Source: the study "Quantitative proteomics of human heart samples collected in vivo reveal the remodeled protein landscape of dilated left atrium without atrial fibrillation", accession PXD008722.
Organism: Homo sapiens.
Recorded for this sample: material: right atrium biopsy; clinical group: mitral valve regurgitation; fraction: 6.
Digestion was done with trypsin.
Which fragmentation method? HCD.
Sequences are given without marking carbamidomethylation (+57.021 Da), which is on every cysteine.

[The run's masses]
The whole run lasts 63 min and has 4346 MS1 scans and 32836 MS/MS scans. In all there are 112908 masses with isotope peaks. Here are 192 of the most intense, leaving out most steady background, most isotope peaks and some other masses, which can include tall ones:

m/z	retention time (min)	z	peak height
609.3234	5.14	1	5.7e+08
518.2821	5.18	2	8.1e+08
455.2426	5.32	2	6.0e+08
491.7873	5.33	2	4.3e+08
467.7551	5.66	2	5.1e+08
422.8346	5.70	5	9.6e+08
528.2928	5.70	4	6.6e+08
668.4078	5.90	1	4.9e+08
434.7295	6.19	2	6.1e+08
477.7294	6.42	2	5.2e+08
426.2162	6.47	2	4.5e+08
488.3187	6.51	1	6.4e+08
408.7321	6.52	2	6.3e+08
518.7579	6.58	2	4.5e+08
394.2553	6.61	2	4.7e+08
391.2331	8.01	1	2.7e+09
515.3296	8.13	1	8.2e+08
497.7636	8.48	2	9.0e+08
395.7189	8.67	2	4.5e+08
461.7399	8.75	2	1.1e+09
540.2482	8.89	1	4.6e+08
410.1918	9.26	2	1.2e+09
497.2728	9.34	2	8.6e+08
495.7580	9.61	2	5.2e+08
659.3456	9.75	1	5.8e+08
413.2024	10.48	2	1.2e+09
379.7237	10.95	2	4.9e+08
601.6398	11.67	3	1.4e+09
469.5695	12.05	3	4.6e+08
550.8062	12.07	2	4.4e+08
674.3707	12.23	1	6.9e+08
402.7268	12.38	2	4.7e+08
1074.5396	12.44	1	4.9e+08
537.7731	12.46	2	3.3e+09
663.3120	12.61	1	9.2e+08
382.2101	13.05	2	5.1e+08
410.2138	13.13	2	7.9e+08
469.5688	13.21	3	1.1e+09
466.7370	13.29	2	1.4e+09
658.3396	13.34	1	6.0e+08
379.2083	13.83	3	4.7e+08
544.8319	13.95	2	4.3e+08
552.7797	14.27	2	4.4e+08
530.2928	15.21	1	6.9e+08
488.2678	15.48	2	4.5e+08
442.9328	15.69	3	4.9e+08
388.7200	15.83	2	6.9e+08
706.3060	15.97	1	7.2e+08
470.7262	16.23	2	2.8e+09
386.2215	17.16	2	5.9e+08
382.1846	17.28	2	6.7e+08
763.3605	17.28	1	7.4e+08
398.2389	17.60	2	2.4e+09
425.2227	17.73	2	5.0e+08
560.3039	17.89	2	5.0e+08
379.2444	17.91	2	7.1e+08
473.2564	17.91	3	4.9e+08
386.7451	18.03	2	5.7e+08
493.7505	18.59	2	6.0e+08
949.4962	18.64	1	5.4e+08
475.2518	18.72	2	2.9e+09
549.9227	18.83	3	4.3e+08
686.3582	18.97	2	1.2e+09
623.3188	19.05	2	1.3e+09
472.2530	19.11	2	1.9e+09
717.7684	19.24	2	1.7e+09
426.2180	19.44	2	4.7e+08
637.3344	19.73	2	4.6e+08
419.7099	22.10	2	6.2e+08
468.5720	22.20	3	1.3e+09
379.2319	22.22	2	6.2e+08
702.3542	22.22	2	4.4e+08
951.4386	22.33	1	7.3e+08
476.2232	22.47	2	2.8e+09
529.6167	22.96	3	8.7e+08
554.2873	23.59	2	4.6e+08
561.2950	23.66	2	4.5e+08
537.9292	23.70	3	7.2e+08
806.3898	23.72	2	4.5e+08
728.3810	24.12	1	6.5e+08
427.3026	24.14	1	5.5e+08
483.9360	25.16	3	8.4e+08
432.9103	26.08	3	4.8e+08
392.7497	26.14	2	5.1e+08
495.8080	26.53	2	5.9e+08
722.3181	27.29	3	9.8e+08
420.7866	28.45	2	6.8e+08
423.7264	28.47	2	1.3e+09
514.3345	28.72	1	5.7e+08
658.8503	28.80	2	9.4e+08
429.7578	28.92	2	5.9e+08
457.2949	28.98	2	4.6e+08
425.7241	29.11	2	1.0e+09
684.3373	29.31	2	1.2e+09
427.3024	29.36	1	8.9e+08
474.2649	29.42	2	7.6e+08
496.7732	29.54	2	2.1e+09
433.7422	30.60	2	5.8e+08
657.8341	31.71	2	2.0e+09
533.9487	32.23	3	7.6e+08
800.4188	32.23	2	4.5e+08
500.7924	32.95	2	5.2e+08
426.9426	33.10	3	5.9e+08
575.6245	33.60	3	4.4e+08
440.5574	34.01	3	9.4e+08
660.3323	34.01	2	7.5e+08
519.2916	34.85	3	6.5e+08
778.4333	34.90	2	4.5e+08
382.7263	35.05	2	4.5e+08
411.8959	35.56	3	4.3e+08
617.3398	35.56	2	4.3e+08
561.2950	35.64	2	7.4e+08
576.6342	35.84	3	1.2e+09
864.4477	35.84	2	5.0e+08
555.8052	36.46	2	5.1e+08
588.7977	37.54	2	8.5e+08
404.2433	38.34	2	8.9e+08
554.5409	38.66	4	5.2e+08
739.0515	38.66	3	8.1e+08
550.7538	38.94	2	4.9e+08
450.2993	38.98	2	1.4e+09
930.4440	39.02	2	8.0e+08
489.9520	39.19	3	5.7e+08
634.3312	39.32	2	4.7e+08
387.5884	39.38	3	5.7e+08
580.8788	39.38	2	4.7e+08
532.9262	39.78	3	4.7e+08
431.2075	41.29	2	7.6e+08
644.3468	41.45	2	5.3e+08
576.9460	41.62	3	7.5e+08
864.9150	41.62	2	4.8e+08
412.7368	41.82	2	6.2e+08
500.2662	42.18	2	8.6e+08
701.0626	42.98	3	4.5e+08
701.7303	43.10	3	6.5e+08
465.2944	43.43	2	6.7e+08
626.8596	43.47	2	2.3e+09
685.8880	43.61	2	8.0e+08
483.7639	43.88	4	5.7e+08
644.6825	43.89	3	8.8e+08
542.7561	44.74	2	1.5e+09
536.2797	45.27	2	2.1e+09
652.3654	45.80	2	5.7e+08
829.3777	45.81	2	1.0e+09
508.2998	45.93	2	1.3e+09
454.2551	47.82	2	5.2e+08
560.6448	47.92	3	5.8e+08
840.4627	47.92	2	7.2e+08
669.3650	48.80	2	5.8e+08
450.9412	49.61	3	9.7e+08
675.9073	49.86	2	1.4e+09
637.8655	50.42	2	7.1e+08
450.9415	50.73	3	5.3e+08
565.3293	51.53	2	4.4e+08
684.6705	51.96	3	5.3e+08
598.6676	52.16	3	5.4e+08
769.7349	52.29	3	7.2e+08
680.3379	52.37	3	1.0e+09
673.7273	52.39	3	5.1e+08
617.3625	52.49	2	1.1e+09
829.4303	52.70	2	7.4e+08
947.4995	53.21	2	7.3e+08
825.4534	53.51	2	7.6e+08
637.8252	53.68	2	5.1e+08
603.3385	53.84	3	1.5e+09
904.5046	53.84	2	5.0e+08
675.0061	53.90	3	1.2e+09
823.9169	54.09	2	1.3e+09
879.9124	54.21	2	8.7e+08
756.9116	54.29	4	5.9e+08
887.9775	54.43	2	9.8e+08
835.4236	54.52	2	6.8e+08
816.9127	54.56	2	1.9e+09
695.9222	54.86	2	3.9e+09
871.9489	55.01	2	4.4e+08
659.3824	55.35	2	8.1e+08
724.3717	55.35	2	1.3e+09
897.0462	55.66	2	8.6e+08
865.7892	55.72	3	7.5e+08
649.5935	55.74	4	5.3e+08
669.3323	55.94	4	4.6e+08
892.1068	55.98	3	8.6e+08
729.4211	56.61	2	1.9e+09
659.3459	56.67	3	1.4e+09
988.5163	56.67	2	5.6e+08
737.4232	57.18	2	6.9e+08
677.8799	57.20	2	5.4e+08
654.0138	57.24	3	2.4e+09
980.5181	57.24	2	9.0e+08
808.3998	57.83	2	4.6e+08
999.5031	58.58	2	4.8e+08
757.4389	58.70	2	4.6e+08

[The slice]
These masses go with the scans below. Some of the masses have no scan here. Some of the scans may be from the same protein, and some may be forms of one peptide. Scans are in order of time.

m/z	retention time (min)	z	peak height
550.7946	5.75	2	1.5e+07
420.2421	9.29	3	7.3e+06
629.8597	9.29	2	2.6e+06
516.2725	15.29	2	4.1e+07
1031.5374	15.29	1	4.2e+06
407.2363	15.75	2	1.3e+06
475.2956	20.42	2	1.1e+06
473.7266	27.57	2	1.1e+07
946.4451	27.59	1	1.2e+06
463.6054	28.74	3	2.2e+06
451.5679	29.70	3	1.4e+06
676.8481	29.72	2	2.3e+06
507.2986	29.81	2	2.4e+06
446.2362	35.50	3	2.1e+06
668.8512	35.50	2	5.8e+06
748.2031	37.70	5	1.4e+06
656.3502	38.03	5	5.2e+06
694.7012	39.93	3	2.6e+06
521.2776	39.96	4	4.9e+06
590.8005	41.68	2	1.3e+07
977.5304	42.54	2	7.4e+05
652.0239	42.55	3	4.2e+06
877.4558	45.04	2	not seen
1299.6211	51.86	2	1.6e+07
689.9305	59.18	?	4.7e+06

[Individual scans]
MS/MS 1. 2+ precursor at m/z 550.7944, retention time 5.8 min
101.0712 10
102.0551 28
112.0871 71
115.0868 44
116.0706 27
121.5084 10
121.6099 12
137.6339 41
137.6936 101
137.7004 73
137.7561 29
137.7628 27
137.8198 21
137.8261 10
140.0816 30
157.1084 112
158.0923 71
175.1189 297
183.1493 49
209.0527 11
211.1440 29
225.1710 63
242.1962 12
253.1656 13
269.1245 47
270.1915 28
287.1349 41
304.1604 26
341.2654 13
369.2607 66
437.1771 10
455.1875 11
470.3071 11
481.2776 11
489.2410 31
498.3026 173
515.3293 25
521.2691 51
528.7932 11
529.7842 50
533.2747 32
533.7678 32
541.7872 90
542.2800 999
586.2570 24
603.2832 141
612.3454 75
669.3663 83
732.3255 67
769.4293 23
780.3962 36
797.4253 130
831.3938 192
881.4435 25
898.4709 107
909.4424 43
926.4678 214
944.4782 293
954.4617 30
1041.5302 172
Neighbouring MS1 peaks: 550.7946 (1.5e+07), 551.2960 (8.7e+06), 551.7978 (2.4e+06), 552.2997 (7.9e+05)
Ion assignments:
542.2800,precursor-NH3²⁺
175.1189,y1
944.4782,y8
926.4678,b8
831.3938,y7
498.3026,b4
603.2832,y5
797.4253,b7
157.1084,y1-H2O
898.4709,a8
541.7872,precursor-H2O²⁺
669.3663,b6
612.3454,b5
112.0871,imm R-NH3
158.0923,y1-NH3
732.3255,y6
369.2607,b3
909.4424,b8-NH3
287.1349,y2-NH3
780.3962,b7-NH3
489.2410,y4
270.1915,b2
102.0551,imm E
304.1604,y2
586.2570,y5-NH3
769.4293,a7
253.1656,b2-NH3
341.2654,a3
242.1962,a2
470.3071,a4
481.2776,b4-NH3
101.0712,imm Q
Best candidate: RIVENGQER (99%)

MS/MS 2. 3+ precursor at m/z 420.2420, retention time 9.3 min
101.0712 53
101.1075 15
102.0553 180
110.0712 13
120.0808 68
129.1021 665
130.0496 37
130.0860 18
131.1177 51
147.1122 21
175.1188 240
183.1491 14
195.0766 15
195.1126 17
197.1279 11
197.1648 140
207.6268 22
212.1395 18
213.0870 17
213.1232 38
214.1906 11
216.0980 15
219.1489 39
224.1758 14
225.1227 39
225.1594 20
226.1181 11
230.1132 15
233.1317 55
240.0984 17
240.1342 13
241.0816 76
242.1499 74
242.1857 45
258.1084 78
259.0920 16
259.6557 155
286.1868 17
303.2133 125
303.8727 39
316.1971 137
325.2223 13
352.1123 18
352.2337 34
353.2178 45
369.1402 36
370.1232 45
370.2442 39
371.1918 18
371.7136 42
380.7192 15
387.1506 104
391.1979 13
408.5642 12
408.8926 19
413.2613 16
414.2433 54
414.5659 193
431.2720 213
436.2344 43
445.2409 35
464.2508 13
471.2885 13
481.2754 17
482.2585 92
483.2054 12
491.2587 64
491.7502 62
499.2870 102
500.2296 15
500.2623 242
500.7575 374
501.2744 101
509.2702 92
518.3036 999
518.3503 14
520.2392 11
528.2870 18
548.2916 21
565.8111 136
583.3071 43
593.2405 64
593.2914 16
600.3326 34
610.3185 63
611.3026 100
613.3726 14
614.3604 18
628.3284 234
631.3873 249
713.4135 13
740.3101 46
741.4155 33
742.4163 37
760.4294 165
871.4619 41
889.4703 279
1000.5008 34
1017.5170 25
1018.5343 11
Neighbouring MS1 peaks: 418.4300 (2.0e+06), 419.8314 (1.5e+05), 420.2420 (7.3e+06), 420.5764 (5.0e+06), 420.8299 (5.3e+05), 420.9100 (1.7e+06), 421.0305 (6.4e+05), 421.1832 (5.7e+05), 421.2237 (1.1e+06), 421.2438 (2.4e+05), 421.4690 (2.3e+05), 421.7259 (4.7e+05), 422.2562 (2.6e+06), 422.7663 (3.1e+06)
Ion assignments:
518.3036,y4
500.7575,y8-NH3²⁺
889.4703,y7
631.3873,y5
500.2623,y8-H2O²⁺
175.1188,y1
628.3284,b5
431.2720,y3
414.5659,precursor-NH3³⁺
102.0553,imm E
760.4294,y6
259.6557,y4²⁺
316.1971,y5²⁺
565.8111,y9²⁺
303.2133,y2
387.1506,internal QEE
499.2870,b4
501.2744,y4-NH3
611.3026,b5-NH3
509.2702,y8²⁺
482.2585,b4-NH3
258.1084,internal QE
241.0816,internal EE-H2O
242.1499,internal IQ
610.3185,b5-H2O
101.0712,imm Q
242.1857,b2
353.2178,b3-NH3
436.2344,y7-H2O²⁺
371.7136,y6-H2O²⁺
871.4619,y7-H2O
370.2442,b3
742.4163,y6-H2O
369.1402,internal QEE-H2O
445.2409,y7²⁺
600.3326,a5
352.2337,b3-H2O
1000.5008,y8-NH3
741.4155,b6
207.6268,y3-NH3²⁺
225.1594,b2-NH3
371.1918,internal IQE
614.3604,y5-NH3
481.2754,b4-H2O
240.0984,internal QE-H2O
286.1868,y2-NH3
259.0920,internal EE
413.2613,y3-H2O
380.7192,y6²⁺
101.1075,a1
216.0980,internal SQ
230.1132,internal QE-CO
613.3726,y5-H2O
224.1758,b2-H2O
471.2885,a4
713.4135,a6
214.1906,a2
Best candidate: KIQEEISQKR (99%)

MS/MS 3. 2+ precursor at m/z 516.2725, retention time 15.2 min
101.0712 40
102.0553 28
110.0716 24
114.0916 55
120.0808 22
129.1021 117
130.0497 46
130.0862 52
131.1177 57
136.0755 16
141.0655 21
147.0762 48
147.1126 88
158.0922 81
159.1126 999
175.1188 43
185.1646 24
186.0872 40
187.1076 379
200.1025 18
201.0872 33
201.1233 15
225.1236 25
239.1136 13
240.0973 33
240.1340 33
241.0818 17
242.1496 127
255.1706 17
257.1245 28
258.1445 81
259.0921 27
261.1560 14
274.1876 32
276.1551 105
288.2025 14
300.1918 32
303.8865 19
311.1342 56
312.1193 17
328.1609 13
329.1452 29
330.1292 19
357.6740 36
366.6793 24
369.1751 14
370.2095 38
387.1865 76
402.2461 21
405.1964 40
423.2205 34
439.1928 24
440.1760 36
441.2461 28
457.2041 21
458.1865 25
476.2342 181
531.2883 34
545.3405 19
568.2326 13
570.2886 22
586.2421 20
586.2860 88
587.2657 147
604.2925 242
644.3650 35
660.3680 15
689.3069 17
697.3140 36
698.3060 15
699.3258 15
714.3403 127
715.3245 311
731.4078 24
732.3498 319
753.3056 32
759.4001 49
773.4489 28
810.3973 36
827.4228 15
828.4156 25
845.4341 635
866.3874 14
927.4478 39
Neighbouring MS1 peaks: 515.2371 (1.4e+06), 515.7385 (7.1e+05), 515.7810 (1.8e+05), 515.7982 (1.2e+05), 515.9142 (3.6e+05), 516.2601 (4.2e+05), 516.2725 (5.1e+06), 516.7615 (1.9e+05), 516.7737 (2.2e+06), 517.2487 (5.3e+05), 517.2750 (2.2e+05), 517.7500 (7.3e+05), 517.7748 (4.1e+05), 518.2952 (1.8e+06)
Ion assignments:
159.1126,a2
845.4341,y7
187.1076,b2
732.3498,y6
715.3245,y6-NH3
604.2925,y5
476.2342,y4
587.2657,y5-NH3
714.3403,y6-H2O
242.1496,internal IQ
129.1021,y1-H2O
276.1551,y2
586.2860,y5-H2O
147.1126,y1
258.1445,y2-H2O
387.1865,y3-H2O
311.1342,internal QAE-H2O
130.0862,y1-NH3
405.1964,y3
101.0712,imm Q
370.2095,internal IQQ
357.6740,y6-H2O²⁺
423.2205,y7²⁺
201.0872,internal AE
300.1918,b3
329.1452,internal QAE
102.0553,imm E
257.1245,internal QQ
441.2461,internal IQQA
259.0921,internal EE
828.4156,y7-NH3
458.1865,internal QAEE
366.6793,y6²⁺
457.2041,internal QQAE
330.1292,internal AEE
200.1025,internal QA
241.0818,internal EE-H2O
312.1193,internal AEE-H2O
827.4228,y7-H2O
328.1609,internal QQA
Best candidate: SVIQQAEEK (99%)

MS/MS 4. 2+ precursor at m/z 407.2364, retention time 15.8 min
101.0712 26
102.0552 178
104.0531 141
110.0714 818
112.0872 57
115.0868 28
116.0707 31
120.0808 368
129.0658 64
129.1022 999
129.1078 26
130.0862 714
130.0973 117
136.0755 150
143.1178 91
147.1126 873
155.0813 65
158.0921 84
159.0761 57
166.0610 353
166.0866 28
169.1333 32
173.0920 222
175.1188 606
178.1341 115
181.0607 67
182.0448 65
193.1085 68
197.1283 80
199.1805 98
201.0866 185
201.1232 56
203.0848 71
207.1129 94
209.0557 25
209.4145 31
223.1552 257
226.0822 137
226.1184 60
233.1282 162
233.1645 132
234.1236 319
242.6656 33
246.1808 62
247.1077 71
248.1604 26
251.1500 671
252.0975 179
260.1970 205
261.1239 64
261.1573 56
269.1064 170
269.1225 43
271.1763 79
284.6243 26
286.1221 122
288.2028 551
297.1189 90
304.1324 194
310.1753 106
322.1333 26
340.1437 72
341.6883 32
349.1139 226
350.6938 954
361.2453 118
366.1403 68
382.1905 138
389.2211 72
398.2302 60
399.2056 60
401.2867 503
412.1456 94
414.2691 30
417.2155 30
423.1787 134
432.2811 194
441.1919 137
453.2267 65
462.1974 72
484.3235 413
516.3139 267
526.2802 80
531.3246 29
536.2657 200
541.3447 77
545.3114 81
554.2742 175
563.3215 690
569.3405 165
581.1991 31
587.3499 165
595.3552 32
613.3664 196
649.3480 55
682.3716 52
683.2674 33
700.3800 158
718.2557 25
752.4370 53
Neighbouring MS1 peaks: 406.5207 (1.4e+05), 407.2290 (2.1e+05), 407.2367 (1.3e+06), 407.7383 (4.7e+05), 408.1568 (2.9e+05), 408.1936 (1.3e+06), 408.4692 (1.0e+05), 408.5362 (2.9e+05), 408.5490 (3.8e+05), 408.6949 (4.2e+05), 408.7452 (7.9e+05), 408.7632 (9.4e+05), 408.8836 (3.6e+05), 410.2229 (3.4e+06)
Ion assignments:
129.1022,y1-H2O
350.6938,y6²⁺
147.1126,y1
110.0714,imm H
130.0862,y1-NH3
563.3215,y5
251.1500,b2
223.1552,a2
260.1970,y2
536.2657,b5-H2O
432.2811,y4
304.1324,internal MAT
554.2742,b5
700.3800,y6
104.0531,imm M
382.1905,b3
441.1919,internal HMAT
286.1221,internal MAT-H2O
361.2453,y3
545.3114,y5-H2O
526.2802,a5
340.1437,internal HMA
453.2267,b4
398.2302,precursor-H2O²⁺
649.3480,b6-H2O
682.3716,y6-H2O
341.6883,y6-H2O²⁺
417.2155,internal MATL
414.2691,y4-H2O
Best candidate: LHMATLK (99%)

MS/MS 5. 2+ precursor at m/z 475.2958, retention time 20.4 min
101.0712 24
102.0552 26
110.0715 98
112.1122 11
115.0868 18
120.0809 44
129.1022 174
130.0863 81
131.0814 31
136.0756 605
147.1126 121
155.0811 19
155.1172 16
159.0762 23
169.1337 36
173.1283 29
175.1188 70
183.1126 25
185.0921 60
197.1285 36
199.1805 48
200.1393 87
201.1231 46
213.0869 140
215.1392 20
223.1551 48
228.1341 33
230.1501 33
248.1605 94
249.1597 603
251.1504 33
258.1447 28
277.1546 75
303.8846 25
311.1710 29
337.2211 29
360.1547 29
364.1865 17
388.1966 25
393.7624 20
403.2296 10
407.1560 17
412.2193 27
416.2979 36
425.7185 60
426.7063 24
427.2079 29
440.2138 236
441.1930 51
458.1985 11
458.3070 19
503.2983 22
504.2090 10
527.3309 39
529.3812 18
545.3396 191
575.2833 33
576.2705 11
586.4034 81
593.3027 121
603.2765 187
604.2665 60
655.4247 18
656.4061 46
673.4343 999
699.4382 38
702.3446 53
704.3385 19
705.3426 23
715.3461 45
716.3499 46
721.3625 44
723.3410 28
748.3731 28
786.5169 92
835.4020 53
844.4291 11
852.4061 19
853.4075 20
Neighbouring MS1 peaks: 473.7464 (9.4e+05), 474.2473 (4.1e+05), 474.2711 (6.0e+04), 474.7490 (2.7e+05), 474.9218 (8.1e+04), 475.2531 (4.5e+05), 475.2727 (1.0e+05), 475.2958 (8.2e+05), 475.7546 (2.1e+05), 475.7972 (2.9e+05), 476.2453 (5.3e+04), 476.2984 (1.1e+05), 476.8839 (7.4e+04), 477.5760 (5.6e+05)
Ion assignments:
673.4343,y6
136.0756,imm Y
249.1597,a2
129.1022,y1-H2O
147.1126,y1
786.5169,y7
586.4034,y5
130.0863,y1-NH3
277.1546,b2
656.4061,y6-NH3
201.1231,internal IS
416.2979,y3
337.2211,y6²⁺
173.1283,internal IS-CO
258.1447,internal ISG
183.1126,internal IS-H2O
393.7624,y7²⁺
655.4247,y6-H2O
529.3812,y4
364.1865,b3
Best candidate: YISGILRK (98%)

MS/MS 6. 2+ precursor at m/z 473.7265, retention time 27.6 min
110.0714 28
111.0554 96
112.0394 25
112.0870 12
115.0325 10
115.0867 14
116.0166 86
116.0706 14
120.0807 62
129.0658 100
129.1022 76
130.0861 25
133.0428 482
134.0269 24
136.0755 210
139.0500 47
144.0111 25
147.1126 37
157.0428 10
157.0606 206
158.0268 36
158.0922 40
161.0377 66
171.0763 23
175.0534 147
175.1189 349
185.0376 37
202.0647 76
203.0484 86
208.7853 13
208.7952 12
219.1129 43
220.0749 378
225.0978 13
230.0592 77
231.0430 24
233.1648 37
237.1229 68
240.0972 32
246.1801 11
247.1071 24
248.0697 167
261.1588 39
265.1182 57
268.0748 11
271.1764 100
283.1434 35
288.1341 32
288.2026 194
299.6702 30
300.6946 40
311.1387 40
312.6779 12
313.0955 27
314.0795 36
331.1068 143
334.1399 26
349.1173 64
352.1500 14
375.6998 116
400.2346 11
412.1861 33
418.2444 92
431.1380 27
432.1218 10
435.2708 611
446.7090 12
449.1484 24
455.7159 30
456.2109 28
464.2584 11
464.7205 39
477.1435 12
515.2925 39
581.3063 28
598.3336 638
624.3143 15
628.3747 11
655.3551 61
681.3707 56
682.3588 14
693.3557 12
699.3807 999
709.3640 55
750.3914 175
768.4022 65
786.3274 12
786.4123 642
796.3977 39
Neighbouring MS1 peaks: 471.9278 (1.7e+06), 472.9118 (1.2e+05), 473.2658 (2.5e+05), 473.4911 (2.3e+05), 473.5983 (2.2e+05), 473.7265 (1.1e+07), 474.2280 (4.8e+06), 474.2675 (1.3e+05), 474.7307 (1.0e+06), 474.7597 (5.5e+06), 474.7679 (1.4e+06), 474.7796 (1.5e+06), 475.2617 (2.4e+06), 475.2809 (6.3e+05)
Ion assignments:
699.3807,y5
786.4123,y6
598.3336,y4
435.2708,y3
133.0428,a1
220.0749,a2
175.1189,y1
136.0755,imm Y
288.2026,y2
248.0697,b2
331.1068,b3-H2O
271.1764,y2-NH3
418.2444,y3-NH3
230.0592,b2-H2O
237.1229,internal TY-CO
768.4022,y6-H2O
349.1173,b3
120.0807,imm F
265.1182,internal TY
681.3707,y5-H2O
311.1387,internal YF
158.0922,y1-NH3
261.1588,internal FL
464.7205,precursor-H2O²⁺
233.1648,internal FL-CO
283.1434,internal YF-CO
412.1861,internal TYF
299.6702,y4²⁺
581.3063,y4-NH3
334.1399,internal STY-H2O
247.1071,internal TY-H2O
682.3588,y5-NH3
352.1500,internal STY
112.0870,imm R-NH3
Best candidate: CSTYFLR (99%)

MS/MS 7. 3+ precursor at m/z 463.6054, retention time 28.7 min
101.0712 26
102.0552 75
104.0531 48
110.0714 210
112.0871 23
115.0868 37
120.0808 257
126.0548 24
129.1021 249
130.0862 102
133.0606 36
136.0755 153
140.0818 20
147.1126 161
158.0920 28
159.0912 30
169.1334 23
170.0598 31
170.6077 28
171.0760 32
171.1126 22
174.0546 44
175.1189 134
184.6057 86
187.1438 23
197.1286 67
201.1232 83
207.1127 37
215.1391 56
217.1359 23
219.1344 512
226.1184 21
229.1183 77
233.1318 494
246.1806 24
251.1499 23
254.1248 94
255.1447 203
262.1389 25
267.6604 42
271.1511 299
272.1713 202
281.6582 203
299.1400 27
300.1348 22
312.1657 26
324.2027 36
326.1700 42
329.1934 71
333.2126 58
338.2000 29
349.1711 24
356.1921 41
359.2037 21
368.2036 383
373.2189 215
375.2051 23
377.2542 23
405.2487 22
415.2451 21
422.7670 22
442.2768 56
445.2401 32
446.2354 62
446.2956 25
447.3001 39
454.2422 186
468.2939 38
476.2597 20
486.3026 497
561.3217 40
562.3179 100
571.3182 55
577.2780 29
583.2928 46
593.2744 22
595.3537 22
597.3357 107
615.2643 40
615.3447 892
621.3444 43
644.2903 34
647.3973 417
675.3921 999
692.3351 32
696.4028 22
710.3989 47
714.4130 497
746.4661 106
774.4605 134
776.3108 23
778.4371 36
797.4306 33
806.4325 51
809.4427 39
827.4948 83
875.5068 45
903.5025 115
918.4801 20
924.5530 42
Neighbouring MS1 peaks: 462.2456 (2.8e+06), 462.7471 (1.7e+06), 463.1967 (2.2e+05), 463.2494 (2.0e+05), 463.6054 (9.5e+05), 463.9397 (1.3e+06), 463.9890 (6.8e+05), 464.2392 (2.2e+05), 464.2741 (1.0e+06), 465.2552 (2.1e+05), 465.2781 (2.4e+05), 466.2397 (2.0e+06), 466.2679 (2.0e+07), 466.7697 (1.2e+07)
Ion assignments:
675.3921,b6
615.3447,y5
486.3026,y4
714.4130,y6
233.1318,b4²⁺
647.3973,a6
368.2036,b3
271.1511,b2
373.2189,y3
255.1447,y2-NH3
281.6582,b5²⁺
272.1713,y2
175.1189,y1
774.4605,b7
903.5025,b8
597.3357,y5-H2O
746.4661,a7
254.1248,b2-NH3
184.6057,b3²⁺
201.1232,internal VE-CO
827.4948,y7
229.1183,internal VE
102.0552,imm E
329.1934,b6-H2O²⁺
197.1286,internal IT-H2O
215.1391,internal IT
875.5068,a8
924.5530,y8
356.1921,y3-NH3
468.2939,y4-H2O
338.2000,b6²⁺
158.0920,y1-NH3
187.1438,internal IT-CO
112.0871,imm R-NH3
696.4028,y6-H2O
405.2487,y7-H2O²⁺
Best candidate: NRPPPLVEITPR (99%)

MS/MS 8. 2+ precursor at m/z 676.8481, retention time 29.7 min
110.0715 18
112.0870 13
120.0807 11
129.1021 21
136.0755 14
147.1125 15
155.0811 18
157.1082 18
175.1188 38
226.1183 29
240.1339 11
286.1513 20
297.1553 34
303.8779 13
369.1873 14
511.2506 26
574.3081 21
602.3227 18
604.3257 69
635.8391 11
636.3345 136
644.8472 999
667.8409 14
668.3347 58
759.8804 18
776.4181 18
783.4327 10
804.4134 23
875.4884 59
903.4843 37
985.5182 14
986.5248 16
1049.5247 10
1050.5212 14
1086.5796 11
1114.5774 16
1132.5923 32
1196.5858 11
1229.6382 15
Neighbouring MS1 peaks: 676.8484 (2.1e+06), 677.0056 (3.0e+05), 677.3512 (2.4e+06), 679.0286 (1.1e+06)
Ion assignments:
644.8472,precursor-CH4SO²⁺
875.4884,a7
668.3347,precursor-NH3²⁺
175.1188,y1
903.4843,b7
1132.5923,y9-CH4SO
804.4134,b6
286.1513,y2-NH3
157.1082,y1-H2O
776.4181,a6
986.5248,b8-CH4SO
1114.5774,b9-CH4SO
1050.5212,b8
985.5182,y8-CH4SO
667.8409,precursor-H2O²⁺
112.0870,imm R-NH3
120.0807,imm F
1196.5858,y9
1049.5247,y8
Best candidate: RFWNSIVM[Oxidation]QR (90%)

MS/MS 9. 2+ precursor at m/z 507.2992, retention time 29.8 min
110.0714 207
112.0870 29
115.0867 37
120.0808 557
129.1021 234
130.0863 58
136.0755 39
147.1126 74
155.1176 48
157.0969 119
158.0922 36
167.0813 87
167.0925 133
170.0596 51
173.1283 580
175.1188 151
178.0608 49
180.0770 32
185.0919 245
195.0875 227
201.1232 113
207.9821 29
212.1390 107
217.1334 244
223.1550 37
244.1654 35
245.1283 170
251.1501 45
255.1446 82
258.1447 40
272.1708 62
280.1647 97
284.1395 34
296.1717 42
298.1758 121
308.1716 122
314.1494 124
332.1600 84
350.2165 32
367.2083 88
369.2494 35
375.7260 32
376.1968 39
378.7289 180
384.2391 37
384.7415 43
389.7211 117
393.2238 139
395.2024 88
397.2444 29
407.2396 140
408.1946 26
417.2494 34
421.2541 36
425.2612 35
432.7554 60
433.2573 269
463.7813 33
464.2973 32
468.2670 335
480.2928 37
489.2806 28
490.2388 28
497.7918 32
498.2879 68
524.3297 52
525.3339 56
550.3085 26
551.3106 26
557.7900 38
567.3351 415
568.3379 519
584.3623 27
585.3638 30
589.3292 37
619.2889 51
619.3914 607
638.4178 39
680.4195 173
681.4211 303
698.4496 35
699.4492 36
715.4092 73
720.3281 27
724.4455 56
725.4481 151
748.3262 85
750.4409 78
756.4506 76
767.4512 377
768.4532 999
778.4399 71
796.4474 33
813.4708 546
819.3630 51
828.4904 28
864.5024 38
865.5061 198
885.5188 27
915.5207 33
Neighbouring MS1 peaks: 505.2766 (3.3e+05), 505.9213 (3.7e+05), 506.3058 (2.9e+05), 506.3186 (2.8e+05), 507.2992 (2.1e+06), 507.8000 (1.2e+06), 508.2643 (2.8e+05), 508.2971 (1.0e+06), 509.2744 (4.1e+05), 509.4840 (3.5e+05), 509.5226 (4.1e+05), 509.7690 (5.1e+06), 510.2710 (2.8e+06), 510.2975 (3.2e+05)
Ion assignments:
619.3914,y5
173.1283,a2
120.0808,imm F
813.4708,y7
110.0714,imm H
378.7289,y6²⁺
175.1188,y1
407.2396,y7²⁺
393.2238,y3
308.1716,internal IGH
201.1232,b2
367.2083,a4
395.2024,b4
756.4506,y6
498.2879,precursor-H2O²⁺
258.1447,b3
376.1968,y3-NH3
421.2541,internal IGHL
158.0922,y1-NH3
463.7813,y8²⁺
796.4474,y7-NH3
112.0870,imm R-NH3
489.2806,y4-NH3
Best candidate: SIGHLIFAR (99%)

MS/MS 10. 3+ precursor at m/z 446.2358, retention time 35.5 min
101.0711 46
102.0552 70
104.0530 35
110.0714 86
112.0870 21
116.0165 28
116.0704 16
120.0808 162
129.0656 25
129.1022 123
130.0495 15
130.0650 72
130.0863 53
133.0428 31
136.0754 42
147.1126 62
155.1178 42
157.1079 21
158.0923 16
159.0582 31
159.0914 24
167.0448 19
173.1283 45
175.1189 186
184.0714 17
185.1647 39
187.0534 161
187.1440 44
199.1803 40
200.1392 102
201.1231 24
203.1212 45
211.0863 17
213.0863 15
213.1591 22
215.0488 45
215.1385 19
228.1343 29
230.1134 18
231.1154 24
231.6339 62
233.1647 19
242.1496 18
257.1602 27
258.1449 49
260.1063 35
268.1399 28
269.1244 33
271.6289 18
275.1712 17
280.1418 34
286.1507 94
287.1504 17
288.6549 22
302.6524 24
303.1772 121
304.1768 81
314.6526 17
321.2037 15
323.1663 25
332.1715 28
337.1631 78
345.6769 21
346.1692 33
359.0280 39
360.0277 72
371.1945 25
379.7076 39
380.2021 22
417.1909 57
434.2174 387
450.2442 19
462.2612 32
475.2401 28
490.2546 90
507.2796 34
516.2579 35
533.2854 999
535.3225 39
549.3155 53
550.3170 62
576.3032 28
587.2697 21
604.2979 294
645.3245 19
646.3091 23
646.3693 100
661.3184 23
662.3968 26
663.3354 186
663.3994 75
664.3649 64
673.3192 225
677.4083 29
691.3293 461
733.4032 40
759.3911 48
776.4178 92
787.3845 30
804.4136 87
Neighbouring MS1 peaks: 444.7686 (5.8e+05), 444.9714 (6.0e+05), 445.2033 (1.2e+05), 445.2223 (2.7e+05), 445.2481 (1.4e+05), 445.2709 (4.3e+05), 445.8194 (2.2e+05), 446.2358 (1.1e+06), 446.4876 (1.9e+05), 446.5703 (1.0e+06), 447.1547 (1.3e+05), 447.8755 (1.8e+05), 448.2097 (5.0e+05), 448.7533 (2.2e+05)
Ion assignments:
533.2854,y4
691.3293,b5
434.2174,y3
604.2979,b4
673.3192,b5-H2O
175.1189,y1
663.3354,a5
120.0808,imm F
303.1772,y2
646.3693,y5
286.1507,y2-NH3
776.4178,a6
490.2546,b3
804.4136,b6
304.1768,b2
337.1631,b5-H2O²⁺
417.1909,y3-NH3
101.0711,imm Q
173.1283,internal SI-CO
203.1212,internal VM-CO
733.4032,y6
185.1647,internal IV-CO
104.0530,imm M
260.1063,internal MQ
516.2579,y4-NH3
346.1692,b5²⁺
462.2612,a3
787.3845,b6-NH3
576.3032,a4
201.1231,internal SI
231.1154,internal VM
302.6524,b4²⁺
159.0914,imm W
213.1591,internal IV
587.2697,b4-NH3
112.0870,imm R-NH3
157.1079,y1-H2O
287.1504,b2-NH3
158.0923,y1-NH3
Best candidate: RFWNSIVMQR (99%)

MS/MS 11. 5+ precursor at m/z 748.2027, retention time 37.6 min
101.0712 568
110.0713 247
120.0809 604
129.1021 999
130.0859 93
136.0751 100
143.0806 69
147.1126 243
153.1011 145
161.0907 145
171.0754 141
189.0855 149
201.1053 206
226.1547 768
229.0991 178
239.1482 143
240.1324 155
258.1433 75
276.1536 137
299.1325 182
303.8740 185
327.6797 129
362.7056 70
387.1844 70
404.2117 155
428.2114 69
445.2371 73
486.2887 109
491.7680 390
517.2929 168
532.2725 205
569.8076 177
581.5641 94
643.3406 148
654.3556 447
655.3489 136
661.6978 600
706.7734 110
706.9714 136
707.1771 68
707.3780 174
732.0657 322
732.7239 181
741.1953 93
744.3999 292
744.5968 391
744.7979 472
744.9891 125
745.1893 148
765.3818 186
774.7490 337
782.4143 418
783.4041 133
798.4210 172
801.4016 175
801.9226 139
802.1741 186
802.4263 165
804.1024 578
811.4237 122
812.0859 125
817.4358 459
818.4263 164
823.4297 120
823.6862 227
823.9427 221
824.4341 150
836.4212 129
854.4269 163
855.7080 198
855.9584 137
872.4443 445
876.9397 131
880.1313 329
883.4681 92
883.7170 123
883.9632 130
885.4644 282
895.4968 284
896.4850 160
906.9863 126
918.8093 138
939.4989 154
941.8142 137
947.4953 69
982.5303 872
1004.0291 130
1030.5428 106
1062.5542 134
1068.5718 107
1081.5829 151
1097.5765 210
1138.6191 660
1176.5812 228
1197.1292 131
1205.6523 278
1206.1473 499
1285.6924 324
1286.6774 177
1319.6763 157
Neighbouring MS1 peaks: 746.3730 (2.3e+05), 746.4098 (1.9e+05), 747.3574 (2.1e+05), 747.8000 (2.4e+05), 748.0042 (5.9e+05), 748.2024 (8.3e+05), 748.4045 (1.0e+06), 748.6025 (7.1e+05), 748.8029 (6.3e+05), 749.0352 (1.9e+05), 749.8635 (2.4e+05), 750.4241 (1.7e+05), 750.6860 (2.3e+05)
Ion assignments:
129.1021,y1-H2O
982.5303,y8
226.1547,internal PK
1138.6191,y10
120.0809,imm F
661.6978,b19³⁺
804.1024,y21³⁺
101.0712,imm Q
1206.1473,y21²⁺ isotope
744.7979,precursor-NH3⁵⁺ 2nd isotope
817.4358,b23³⁺
654.3556,y5
872.4443,b9
782.4143,y6
744.5968,precursor-NH3⁵⁺ isotope
491.7680,y8²⁺
774.7490,b22³⁺
880.1313,y23³⁺
1285.6924,y11
732.0657,b21³⁺
744.3999,precursor-NH3⁵⁺
895.4968,y7
885.4644,b25³⁺
1205.6523,y21²⁺
110.0713,imm H
147.1126,y1
1097.5765,b11
201.1053,internal PM-CO
532.2725,b5
765.3818,y6-NH3
299.1325,b3-H2O
229.0991,internal PM
569.8076,y10²⁺
801.4016,b8
707.3780,y12²⁺
517.2929,y4
854.4269,b9-H2O
1319.6763,y23²⁺
404.2117,y3
1081.5829,y9
189.0855,b2
643.3406,y11²⁺
161.0907,a2
171.0754,b2-H2O
276.1536,y2
783.4041,b8-H2O
876.9397,y15²⁺
1197.1292,y21-NH3²⁺
327.6797,y5²⁺
1068.5718,y29³⁺
1030.5428,y18²⁺
130.0859,y1-NH3
258.1433,y2-H2O
445.2371,b4
387.1844,y3-NH3
428.2114,b4-NH3
947.4953,b27³⁺
Best candidate: STQKSPATAPKPMPPRPPLPNQQFGVSLQHLQEK isolated at M+2 (99%)

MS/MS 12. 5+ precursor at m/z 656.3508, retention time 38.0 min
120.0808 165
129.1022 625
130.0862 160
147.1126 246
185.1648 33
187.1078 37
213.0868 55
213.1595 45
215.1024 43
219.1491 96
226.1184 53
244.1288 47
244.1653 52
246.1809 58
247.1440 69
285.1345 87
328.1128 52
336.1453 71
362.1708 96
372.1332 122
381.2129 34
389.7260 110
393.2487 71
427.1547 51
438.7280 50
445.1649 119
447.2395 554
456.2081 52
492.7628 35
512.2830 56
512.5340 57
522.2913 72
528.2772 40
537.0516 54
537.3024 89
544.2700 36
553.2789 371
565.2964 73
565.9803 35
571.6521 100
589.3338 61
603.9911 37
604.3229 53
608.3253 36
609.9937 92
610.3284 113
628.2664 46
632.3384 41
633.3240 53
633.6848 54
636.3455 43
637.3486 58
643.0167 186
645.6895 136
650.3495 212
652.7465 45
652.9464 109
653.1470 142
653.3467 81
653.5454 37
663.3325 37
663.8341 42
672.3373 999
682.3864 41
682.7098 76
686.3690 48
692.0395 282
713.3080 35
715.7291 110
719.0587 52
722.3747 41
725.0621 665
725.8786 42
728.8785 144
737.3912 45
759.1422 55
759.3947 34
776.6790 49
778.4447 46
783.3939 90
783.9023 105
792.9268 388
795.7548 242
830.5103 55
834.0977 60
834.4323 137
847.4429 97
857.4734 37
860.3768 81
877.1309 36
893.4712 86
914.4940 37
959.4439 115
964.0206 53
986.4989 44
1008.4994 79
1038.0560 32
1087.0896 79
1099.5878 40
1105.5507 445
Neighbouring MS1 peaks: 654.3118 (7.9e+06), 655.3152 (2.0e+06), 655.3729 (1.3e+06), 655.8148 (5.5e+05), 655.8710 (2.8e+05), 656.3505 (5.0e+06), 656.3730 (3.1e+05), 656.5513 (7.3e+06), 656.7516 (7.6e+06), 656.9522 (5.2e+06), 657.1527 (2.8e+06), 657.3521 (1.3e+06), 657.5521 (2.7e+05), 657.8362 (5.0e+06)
Ion assignments: nothing assigned
Best candidate: not identified

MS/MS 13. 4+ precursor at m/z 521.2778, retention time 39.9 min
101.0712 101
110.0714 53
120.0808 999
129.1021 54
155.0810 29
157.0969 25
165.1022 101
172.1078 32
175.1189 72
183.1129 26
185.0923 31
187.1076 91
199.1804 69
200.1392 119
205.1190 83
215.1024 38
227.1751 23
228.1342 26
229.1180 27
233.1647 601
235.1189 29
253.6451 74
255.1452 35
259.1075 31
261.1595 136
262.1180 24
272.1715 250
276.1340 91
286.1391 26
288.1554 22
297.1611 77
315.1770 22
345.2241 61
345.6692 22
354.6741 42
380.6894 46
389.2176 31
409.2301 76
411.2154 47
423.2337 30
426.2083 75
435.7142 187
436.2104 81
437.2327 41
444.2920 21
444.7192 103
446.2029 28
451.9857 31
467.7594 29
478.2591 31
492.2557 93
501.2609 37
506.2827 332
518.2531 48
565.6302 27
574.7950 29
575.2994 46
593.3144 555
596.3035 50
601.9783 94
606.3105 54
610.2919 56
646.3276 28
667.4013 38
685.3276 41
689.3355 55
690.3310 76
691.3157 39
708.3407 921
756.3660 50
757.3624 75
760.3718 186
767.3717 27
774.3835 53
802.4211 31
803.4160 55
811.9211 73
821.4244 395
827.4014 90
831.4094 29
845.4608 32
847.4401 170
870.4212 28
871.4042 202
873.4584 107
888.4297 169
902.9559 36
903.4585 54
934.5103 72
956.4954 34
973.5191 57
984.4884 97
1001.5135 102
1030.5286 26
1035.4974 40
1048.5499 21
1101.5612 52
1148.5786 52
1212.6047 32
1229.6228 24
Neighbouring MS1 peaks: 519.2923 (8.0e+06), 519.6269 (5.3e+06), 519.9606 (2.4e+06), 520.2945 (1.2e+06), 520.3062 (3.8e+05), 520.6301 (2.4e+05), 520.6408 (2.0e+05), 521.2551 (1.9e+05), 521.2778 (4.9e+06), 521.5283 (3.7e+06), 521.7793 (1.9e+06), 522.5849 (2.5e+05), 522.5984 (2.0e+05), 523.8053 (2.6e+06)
Ion assignments:
120.0808,imm F
708.3407,y6
233.1647,a2
593.3144,y5
821.4244,y7
506.2827,y4
272.1715,y2
847.4401,y15²⁺
261.1595,b2
200.1392,internal NL-CO
101.0712,imm Q
276.1340,internal FQ
205.1190,y3²⁺
297.1611,y5²⁺
690.3310,y6-H2O
409.2301,y3
253.6451,y4²⁺
811.9211,y14²⁺
934.5103,y8
175.1189,y1
199.1804,internal LL-CO
803.4160,y7-H2O
903.4585,y16-NH3²⁺ isotope
110.0714,imm H
1148.5786,b10
411.2154,y7²⁺
575.2994,y5-H2O
354.6741,y6²⁺
691.3157,y6-NH3
902.9559,y16-NH3²⁺
255.1452,y2-NH3
389.2176,b3
185.0923,internal PS
235.1189,internal PH
574.7950,b10²⁺
467.7594,y8²⁺
446.2029,internal PSFN
229.1180,internal LD
228.1342,internal NL
157.0969,internal PS-CO
262.1180,internal FN
227.1751,internal LL
315.1770,internal ASR
345.6692,y6-H2O²⁺
288.1554,y5-H2O²⁺
1048.5499,y9
Best candidate: LFQASRPSFNLLDSPHPR (99%)

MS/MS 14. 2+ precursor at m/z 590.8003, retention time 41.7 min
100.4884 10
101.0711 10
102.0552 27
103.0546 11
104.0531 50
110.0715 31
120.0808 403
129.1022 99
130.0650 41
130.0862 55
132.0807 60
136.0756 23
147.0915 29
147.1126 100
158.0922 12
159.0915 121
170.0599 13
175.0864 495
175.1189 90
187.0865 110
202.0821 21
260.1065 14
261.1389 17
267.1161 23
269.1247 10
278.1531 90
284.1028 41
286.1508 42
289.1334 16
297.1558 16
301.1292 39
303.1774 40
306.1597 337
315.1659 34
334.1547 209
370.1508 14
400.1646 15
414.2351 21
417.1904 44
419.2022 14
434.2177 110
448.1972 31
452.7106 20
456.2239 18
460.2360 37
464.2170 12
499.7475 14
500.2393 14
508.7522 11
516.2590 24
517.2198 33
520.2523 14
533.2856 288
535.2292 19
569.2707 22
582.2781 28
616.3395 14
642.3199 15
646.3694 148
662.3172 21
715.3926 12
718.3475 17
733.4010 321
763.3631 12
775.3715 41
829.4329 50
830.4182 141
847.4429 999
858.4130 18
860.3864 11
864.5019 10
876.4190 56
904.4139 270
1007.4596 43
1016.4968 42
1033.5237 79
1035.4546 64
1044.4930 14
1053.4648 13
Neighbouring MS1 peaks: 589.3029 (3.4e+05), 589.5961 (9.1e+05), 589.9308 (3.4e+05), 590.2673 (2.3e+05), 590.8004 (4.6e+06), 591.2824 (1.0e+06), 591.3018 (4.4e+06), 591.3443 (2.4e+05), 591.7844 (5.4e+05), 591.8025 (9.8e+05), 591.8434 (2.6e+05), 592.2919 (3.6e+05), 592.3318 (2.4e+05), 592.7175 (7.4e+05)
Relative to scan 10, this peptide measures about 156.10 Da lighter. Shared peaks include that scan's y1, y2, y3, y4, y5 and y6. Moved by the same mass: that scan's b3 to 334.1547 (b2 here), b4 to 448.1972 (b3 here), b5 to 535.2292 (b4 here).
Ion assignments:
847.4429,y7
120.0808,imm F
306.1597,a2
733.4010,y6
533.2856,y4
334.1547,b2
646.3694,y5
830.4182,y7-NH3
159.0915,imm W
434.2177,y3
175.1189,y1
1033.5237,y8
104.0531,imm M
829.4329,y7-H2O
417.1904,y3-NH3
286.1508,y2-NH3
1016.4968,y8-NH3
303.1774,y2
301.1292,internal WN
315.1659,internal NSI
517.2198,b4-H2O
448.1972,b3
516.2590,y4-NH3
202.0821,internal NS
414.2351,internal NSIV
535.2292,b4
297.1558,internal NSI-H2O
260.1065,internal MQ
158.0922,y1-NH3
715.3926,y6-H2O
508.7522,y8-NH3²⁺
101.0711,imm Q
Best candidate: FWNSIVMQR (99%)

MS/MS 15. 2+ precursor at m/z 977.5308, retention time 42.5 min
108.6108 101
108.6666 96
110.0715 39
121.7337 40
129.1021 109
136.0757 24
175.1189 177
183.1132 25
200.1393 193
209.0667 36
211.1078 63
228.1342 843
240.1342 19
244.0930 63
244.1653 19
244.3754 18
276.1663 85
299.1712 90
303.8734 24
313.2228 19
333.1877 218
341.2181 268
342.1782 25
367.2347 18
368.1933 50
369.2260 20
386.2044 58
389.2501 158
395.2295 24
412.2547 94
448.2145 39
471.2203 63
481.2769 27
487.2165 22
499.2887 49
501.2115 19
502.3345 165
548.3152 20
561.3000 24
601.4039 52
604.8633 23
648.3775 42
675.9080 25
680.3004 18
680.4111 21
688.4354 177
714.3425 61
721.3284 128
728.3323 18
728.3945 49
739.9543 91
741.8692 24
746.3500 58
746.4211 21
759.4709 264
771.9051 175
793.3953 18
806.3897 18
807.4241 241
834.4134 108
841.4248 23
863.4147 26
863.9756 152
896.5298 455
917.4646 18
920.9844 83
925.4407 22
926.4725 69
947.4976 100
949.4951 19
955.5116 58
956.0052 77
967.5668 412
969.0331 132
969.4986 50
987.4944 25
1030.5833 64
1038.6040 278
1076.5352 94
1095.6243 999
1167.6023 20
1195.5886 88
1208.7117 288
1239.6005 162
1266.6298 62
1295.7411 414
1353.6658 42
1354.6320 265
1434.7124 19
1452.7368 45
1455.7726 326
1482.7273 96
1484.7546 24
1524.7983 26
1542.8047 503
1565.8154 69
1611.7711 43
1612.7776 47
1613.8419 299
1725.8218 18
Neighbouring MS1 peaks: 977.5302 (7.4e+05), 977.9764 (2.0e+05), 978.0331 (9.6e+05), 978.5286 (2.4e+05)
Ion assignments:
1095.6243,y11
228.1342,b2
1542.8047,y15
896.5298,y8
1295.7411,y13
967.5668,y9
1455.7726,y14
1613.8419,y16
1208.7117,y12
1038.6040,y10
341.2181,b3
759.4709,y7
807.4241,y16²⁺
200.1393,a2
688.4354,y6
175.1189,y1
771.9051,y15²⁺
502.3345,y4
389.2501,y3
412.2547,b4
299.1712,internal NIA
1195.5886,b12
276.1663,y2
920.9844,y18²⁺
1565.8154,b16
211.1078,b2-NH3
1266.6298,b13
386.2044,internal NIAS
746.3500,b7
601.4039,y5
728.3945,y14²⁺
499.2887,b5
1452.7368,b15
648.3775,y13²⁺
1353.6658,b14
110.0715,imm H
481.2769,b5-H2O
1524.7983,y15-H2O
987.4944,b10
395.2295,b4-NH3
841.4248,b8-H2O
604.8633,y12²⁺
548.3152,y11²⁺
313.2228,a3
1434.7124,b15-H2O
728.3323,b7-H2O
Best candidate: INIASCSLGAAHASVILTR (99%)

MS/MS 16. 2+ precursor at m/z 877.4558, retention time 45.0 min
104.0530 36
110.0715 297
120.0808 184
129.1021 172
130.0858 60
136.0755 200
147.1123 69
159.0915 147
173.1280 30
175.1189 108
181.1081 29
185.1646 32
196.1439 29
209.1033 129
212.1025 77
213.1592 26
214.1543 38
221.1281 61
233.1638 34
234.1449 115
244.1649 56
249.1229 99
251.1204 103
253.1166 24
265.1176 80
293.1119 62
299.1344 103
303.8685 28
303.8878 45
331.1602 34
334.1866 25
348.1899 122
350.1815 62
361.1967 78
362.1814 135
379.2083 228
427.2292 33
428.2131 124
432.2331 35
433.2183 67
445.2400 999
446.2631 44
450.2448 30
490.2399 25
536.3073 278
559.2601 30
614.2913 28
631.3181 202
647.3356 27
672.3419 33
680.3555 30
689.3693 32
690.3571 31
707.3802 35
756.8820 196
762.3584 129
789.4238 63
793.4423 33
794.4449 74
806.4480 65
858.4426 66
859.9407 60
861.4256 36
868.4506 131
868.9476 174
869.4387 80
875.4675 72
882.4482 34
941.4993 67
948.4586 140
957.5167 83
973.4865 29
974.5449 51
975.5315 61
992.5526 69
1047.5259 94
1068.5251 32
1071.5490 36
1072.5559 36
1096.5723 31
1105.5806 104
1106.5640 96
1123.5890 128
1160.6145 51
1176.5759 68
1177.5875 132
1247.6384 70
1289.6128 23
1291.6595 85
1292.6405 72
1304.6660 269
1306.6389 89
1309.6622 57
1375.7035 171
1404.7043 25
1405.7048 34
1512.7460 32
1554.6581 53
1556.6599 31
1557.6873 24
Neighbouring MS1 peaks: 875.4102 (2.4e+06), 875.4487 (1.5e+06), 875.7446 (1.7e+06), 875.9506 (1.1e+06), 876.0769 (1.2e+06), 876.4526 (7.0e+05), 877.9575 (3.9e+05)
Ion assignments:
445.2400,y4
110.0715,imm H
1304.6660,y12
379.2083,b3
631.3181,y5
756.8820,y14²⁺
868.9476,precursor-NH3²⁺
129.1021,y1-H2O
1375.7035,y13
159.0915,imm W
948.4586,y8
362.1814,b3-NH3
868.4506,precursor-H2O²⁺
209.1033,internal HA
762.3584,y6
1123.5890,b11
428.2131,y4-NH3
348.1899,y3
234.1449,y2
1105.5806,b11-H2O
299.1344,internal PNS
1106.5640,b11-NH3
1047.5259,y9
1291.6595,b12-H2O
361.1967,b3-H2O
212.1025,internal PN
1292.6405,b12-NH3
875.4675,b9-H2O
1247.6384,y11
992.5526,b10
147.1123,y1
433.2183,b4-NH3
806.4480,b8
789.4238,b8-NH3
975.5315,b10-NH3
130.0858,y1-NH3
1309.6622,b12
974.5449,b10-H2O
1160.6145,y10
214.1543,a2
861.4256,y7
104.0530,imm M
432.2331,b4-H2O
707.3802,b7
331.1602,y3-NH3
427.2292,y4-H2O
689.3693,b7-H2O
185.1646,internal LV-CO
1512.7460,y14
690.3571,b7-NH3
450.2448,b4
181.1081,internal HA-CO
614.2913,y5-NH3
213.1592,internal LV
490.2399,b5-NH3
Best candidate: QLHAGSLVSVMWPNSK (99%)

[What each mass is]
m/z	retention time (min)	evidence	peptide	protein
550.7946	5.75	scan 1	RIVENGQER	DNAJB6 (or a close relative)
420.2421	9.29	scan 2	KIQEEISQKR	PALMD
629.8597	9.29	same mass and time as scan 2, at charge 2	KIQEEISQKR	PALMD
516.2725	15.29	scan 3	SVIQQAEEK	PALMD
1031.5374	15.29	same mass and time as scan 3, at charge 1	SVIQQAEEK	PALMD
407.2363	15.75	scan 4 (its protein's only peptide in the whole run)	LHMATLK	STARD7 (rests on one peptide)
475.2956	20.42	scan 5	YISGILRK	PHKA1 (or a close relative)
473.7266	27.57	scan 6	CSTYFLR	CHCHD7
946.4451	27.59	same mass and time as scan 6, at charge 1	CSTYFLR	CHCHD7
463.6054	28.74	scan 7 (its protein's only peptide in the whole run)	NRPPPLVEITPR	LMOD3 (rests on one peptide)
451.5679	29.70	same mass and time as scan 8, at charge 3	RFWNSIVM[Oxidation]QR	CHCHD7
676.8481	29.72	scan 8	RFWNSIVM[Oxidation]QR	CHCHD7
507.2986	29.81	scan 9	SIGHLIFAR	PLA2G4C
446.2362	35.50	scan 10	RFWNSIVMQR	CHCHD7
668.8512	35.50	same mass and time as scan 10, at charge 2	RFWNSIVMQR	CHCHD7
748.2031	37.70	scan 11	STQKSPATAPKPMPPRPPLPNQQFGVSLQHLQEK isolated at M+2	ARHGAP1
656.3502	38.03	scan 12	not assigned	-
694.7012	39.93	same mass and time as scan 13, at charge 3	LFQASRPSFNLLDSPHPR	PHKA1
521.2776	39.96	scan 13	LFQASRPSFNLLDSPHPR	PHKA1
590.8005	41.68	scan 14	FWNSIVMQR	CHCHD7
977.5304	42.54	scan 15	INIASCSLGAAHASVILTR	ACAD8
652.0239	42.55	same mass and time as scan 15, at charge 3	INIASCSLGAAHASVILTR	ACAD8
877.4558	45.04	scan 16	QLHAGSLVSVMWPNSK	MFN2
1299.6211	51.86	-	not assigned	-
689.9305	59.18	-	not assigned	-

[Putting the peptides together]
- Scans 2 and 3: 2 peptides of Palmdelphin (PALMD, Q9NP74). These scans cover residues 19-28 and 331-339 of its 551 residues.
- Scans 5 and 13: 2 peptides of Phosphorylase b kinase regulatory subunit alpha, skeletal muscle isoform (PHKA1, P46020). These scans cover residues 722-739 and 828-835 of its 1223 residues. 1 of the peptides could also come from a close relative.
- Scans 6, 8, 10 and 14: 3 peptides of Coiled-coil-helix-coiled-coil-helix domain-containing protein 7 (CHCHD7, Q9BUK0). These scans cover residues 37-43 and 49-58 of its 85 residues.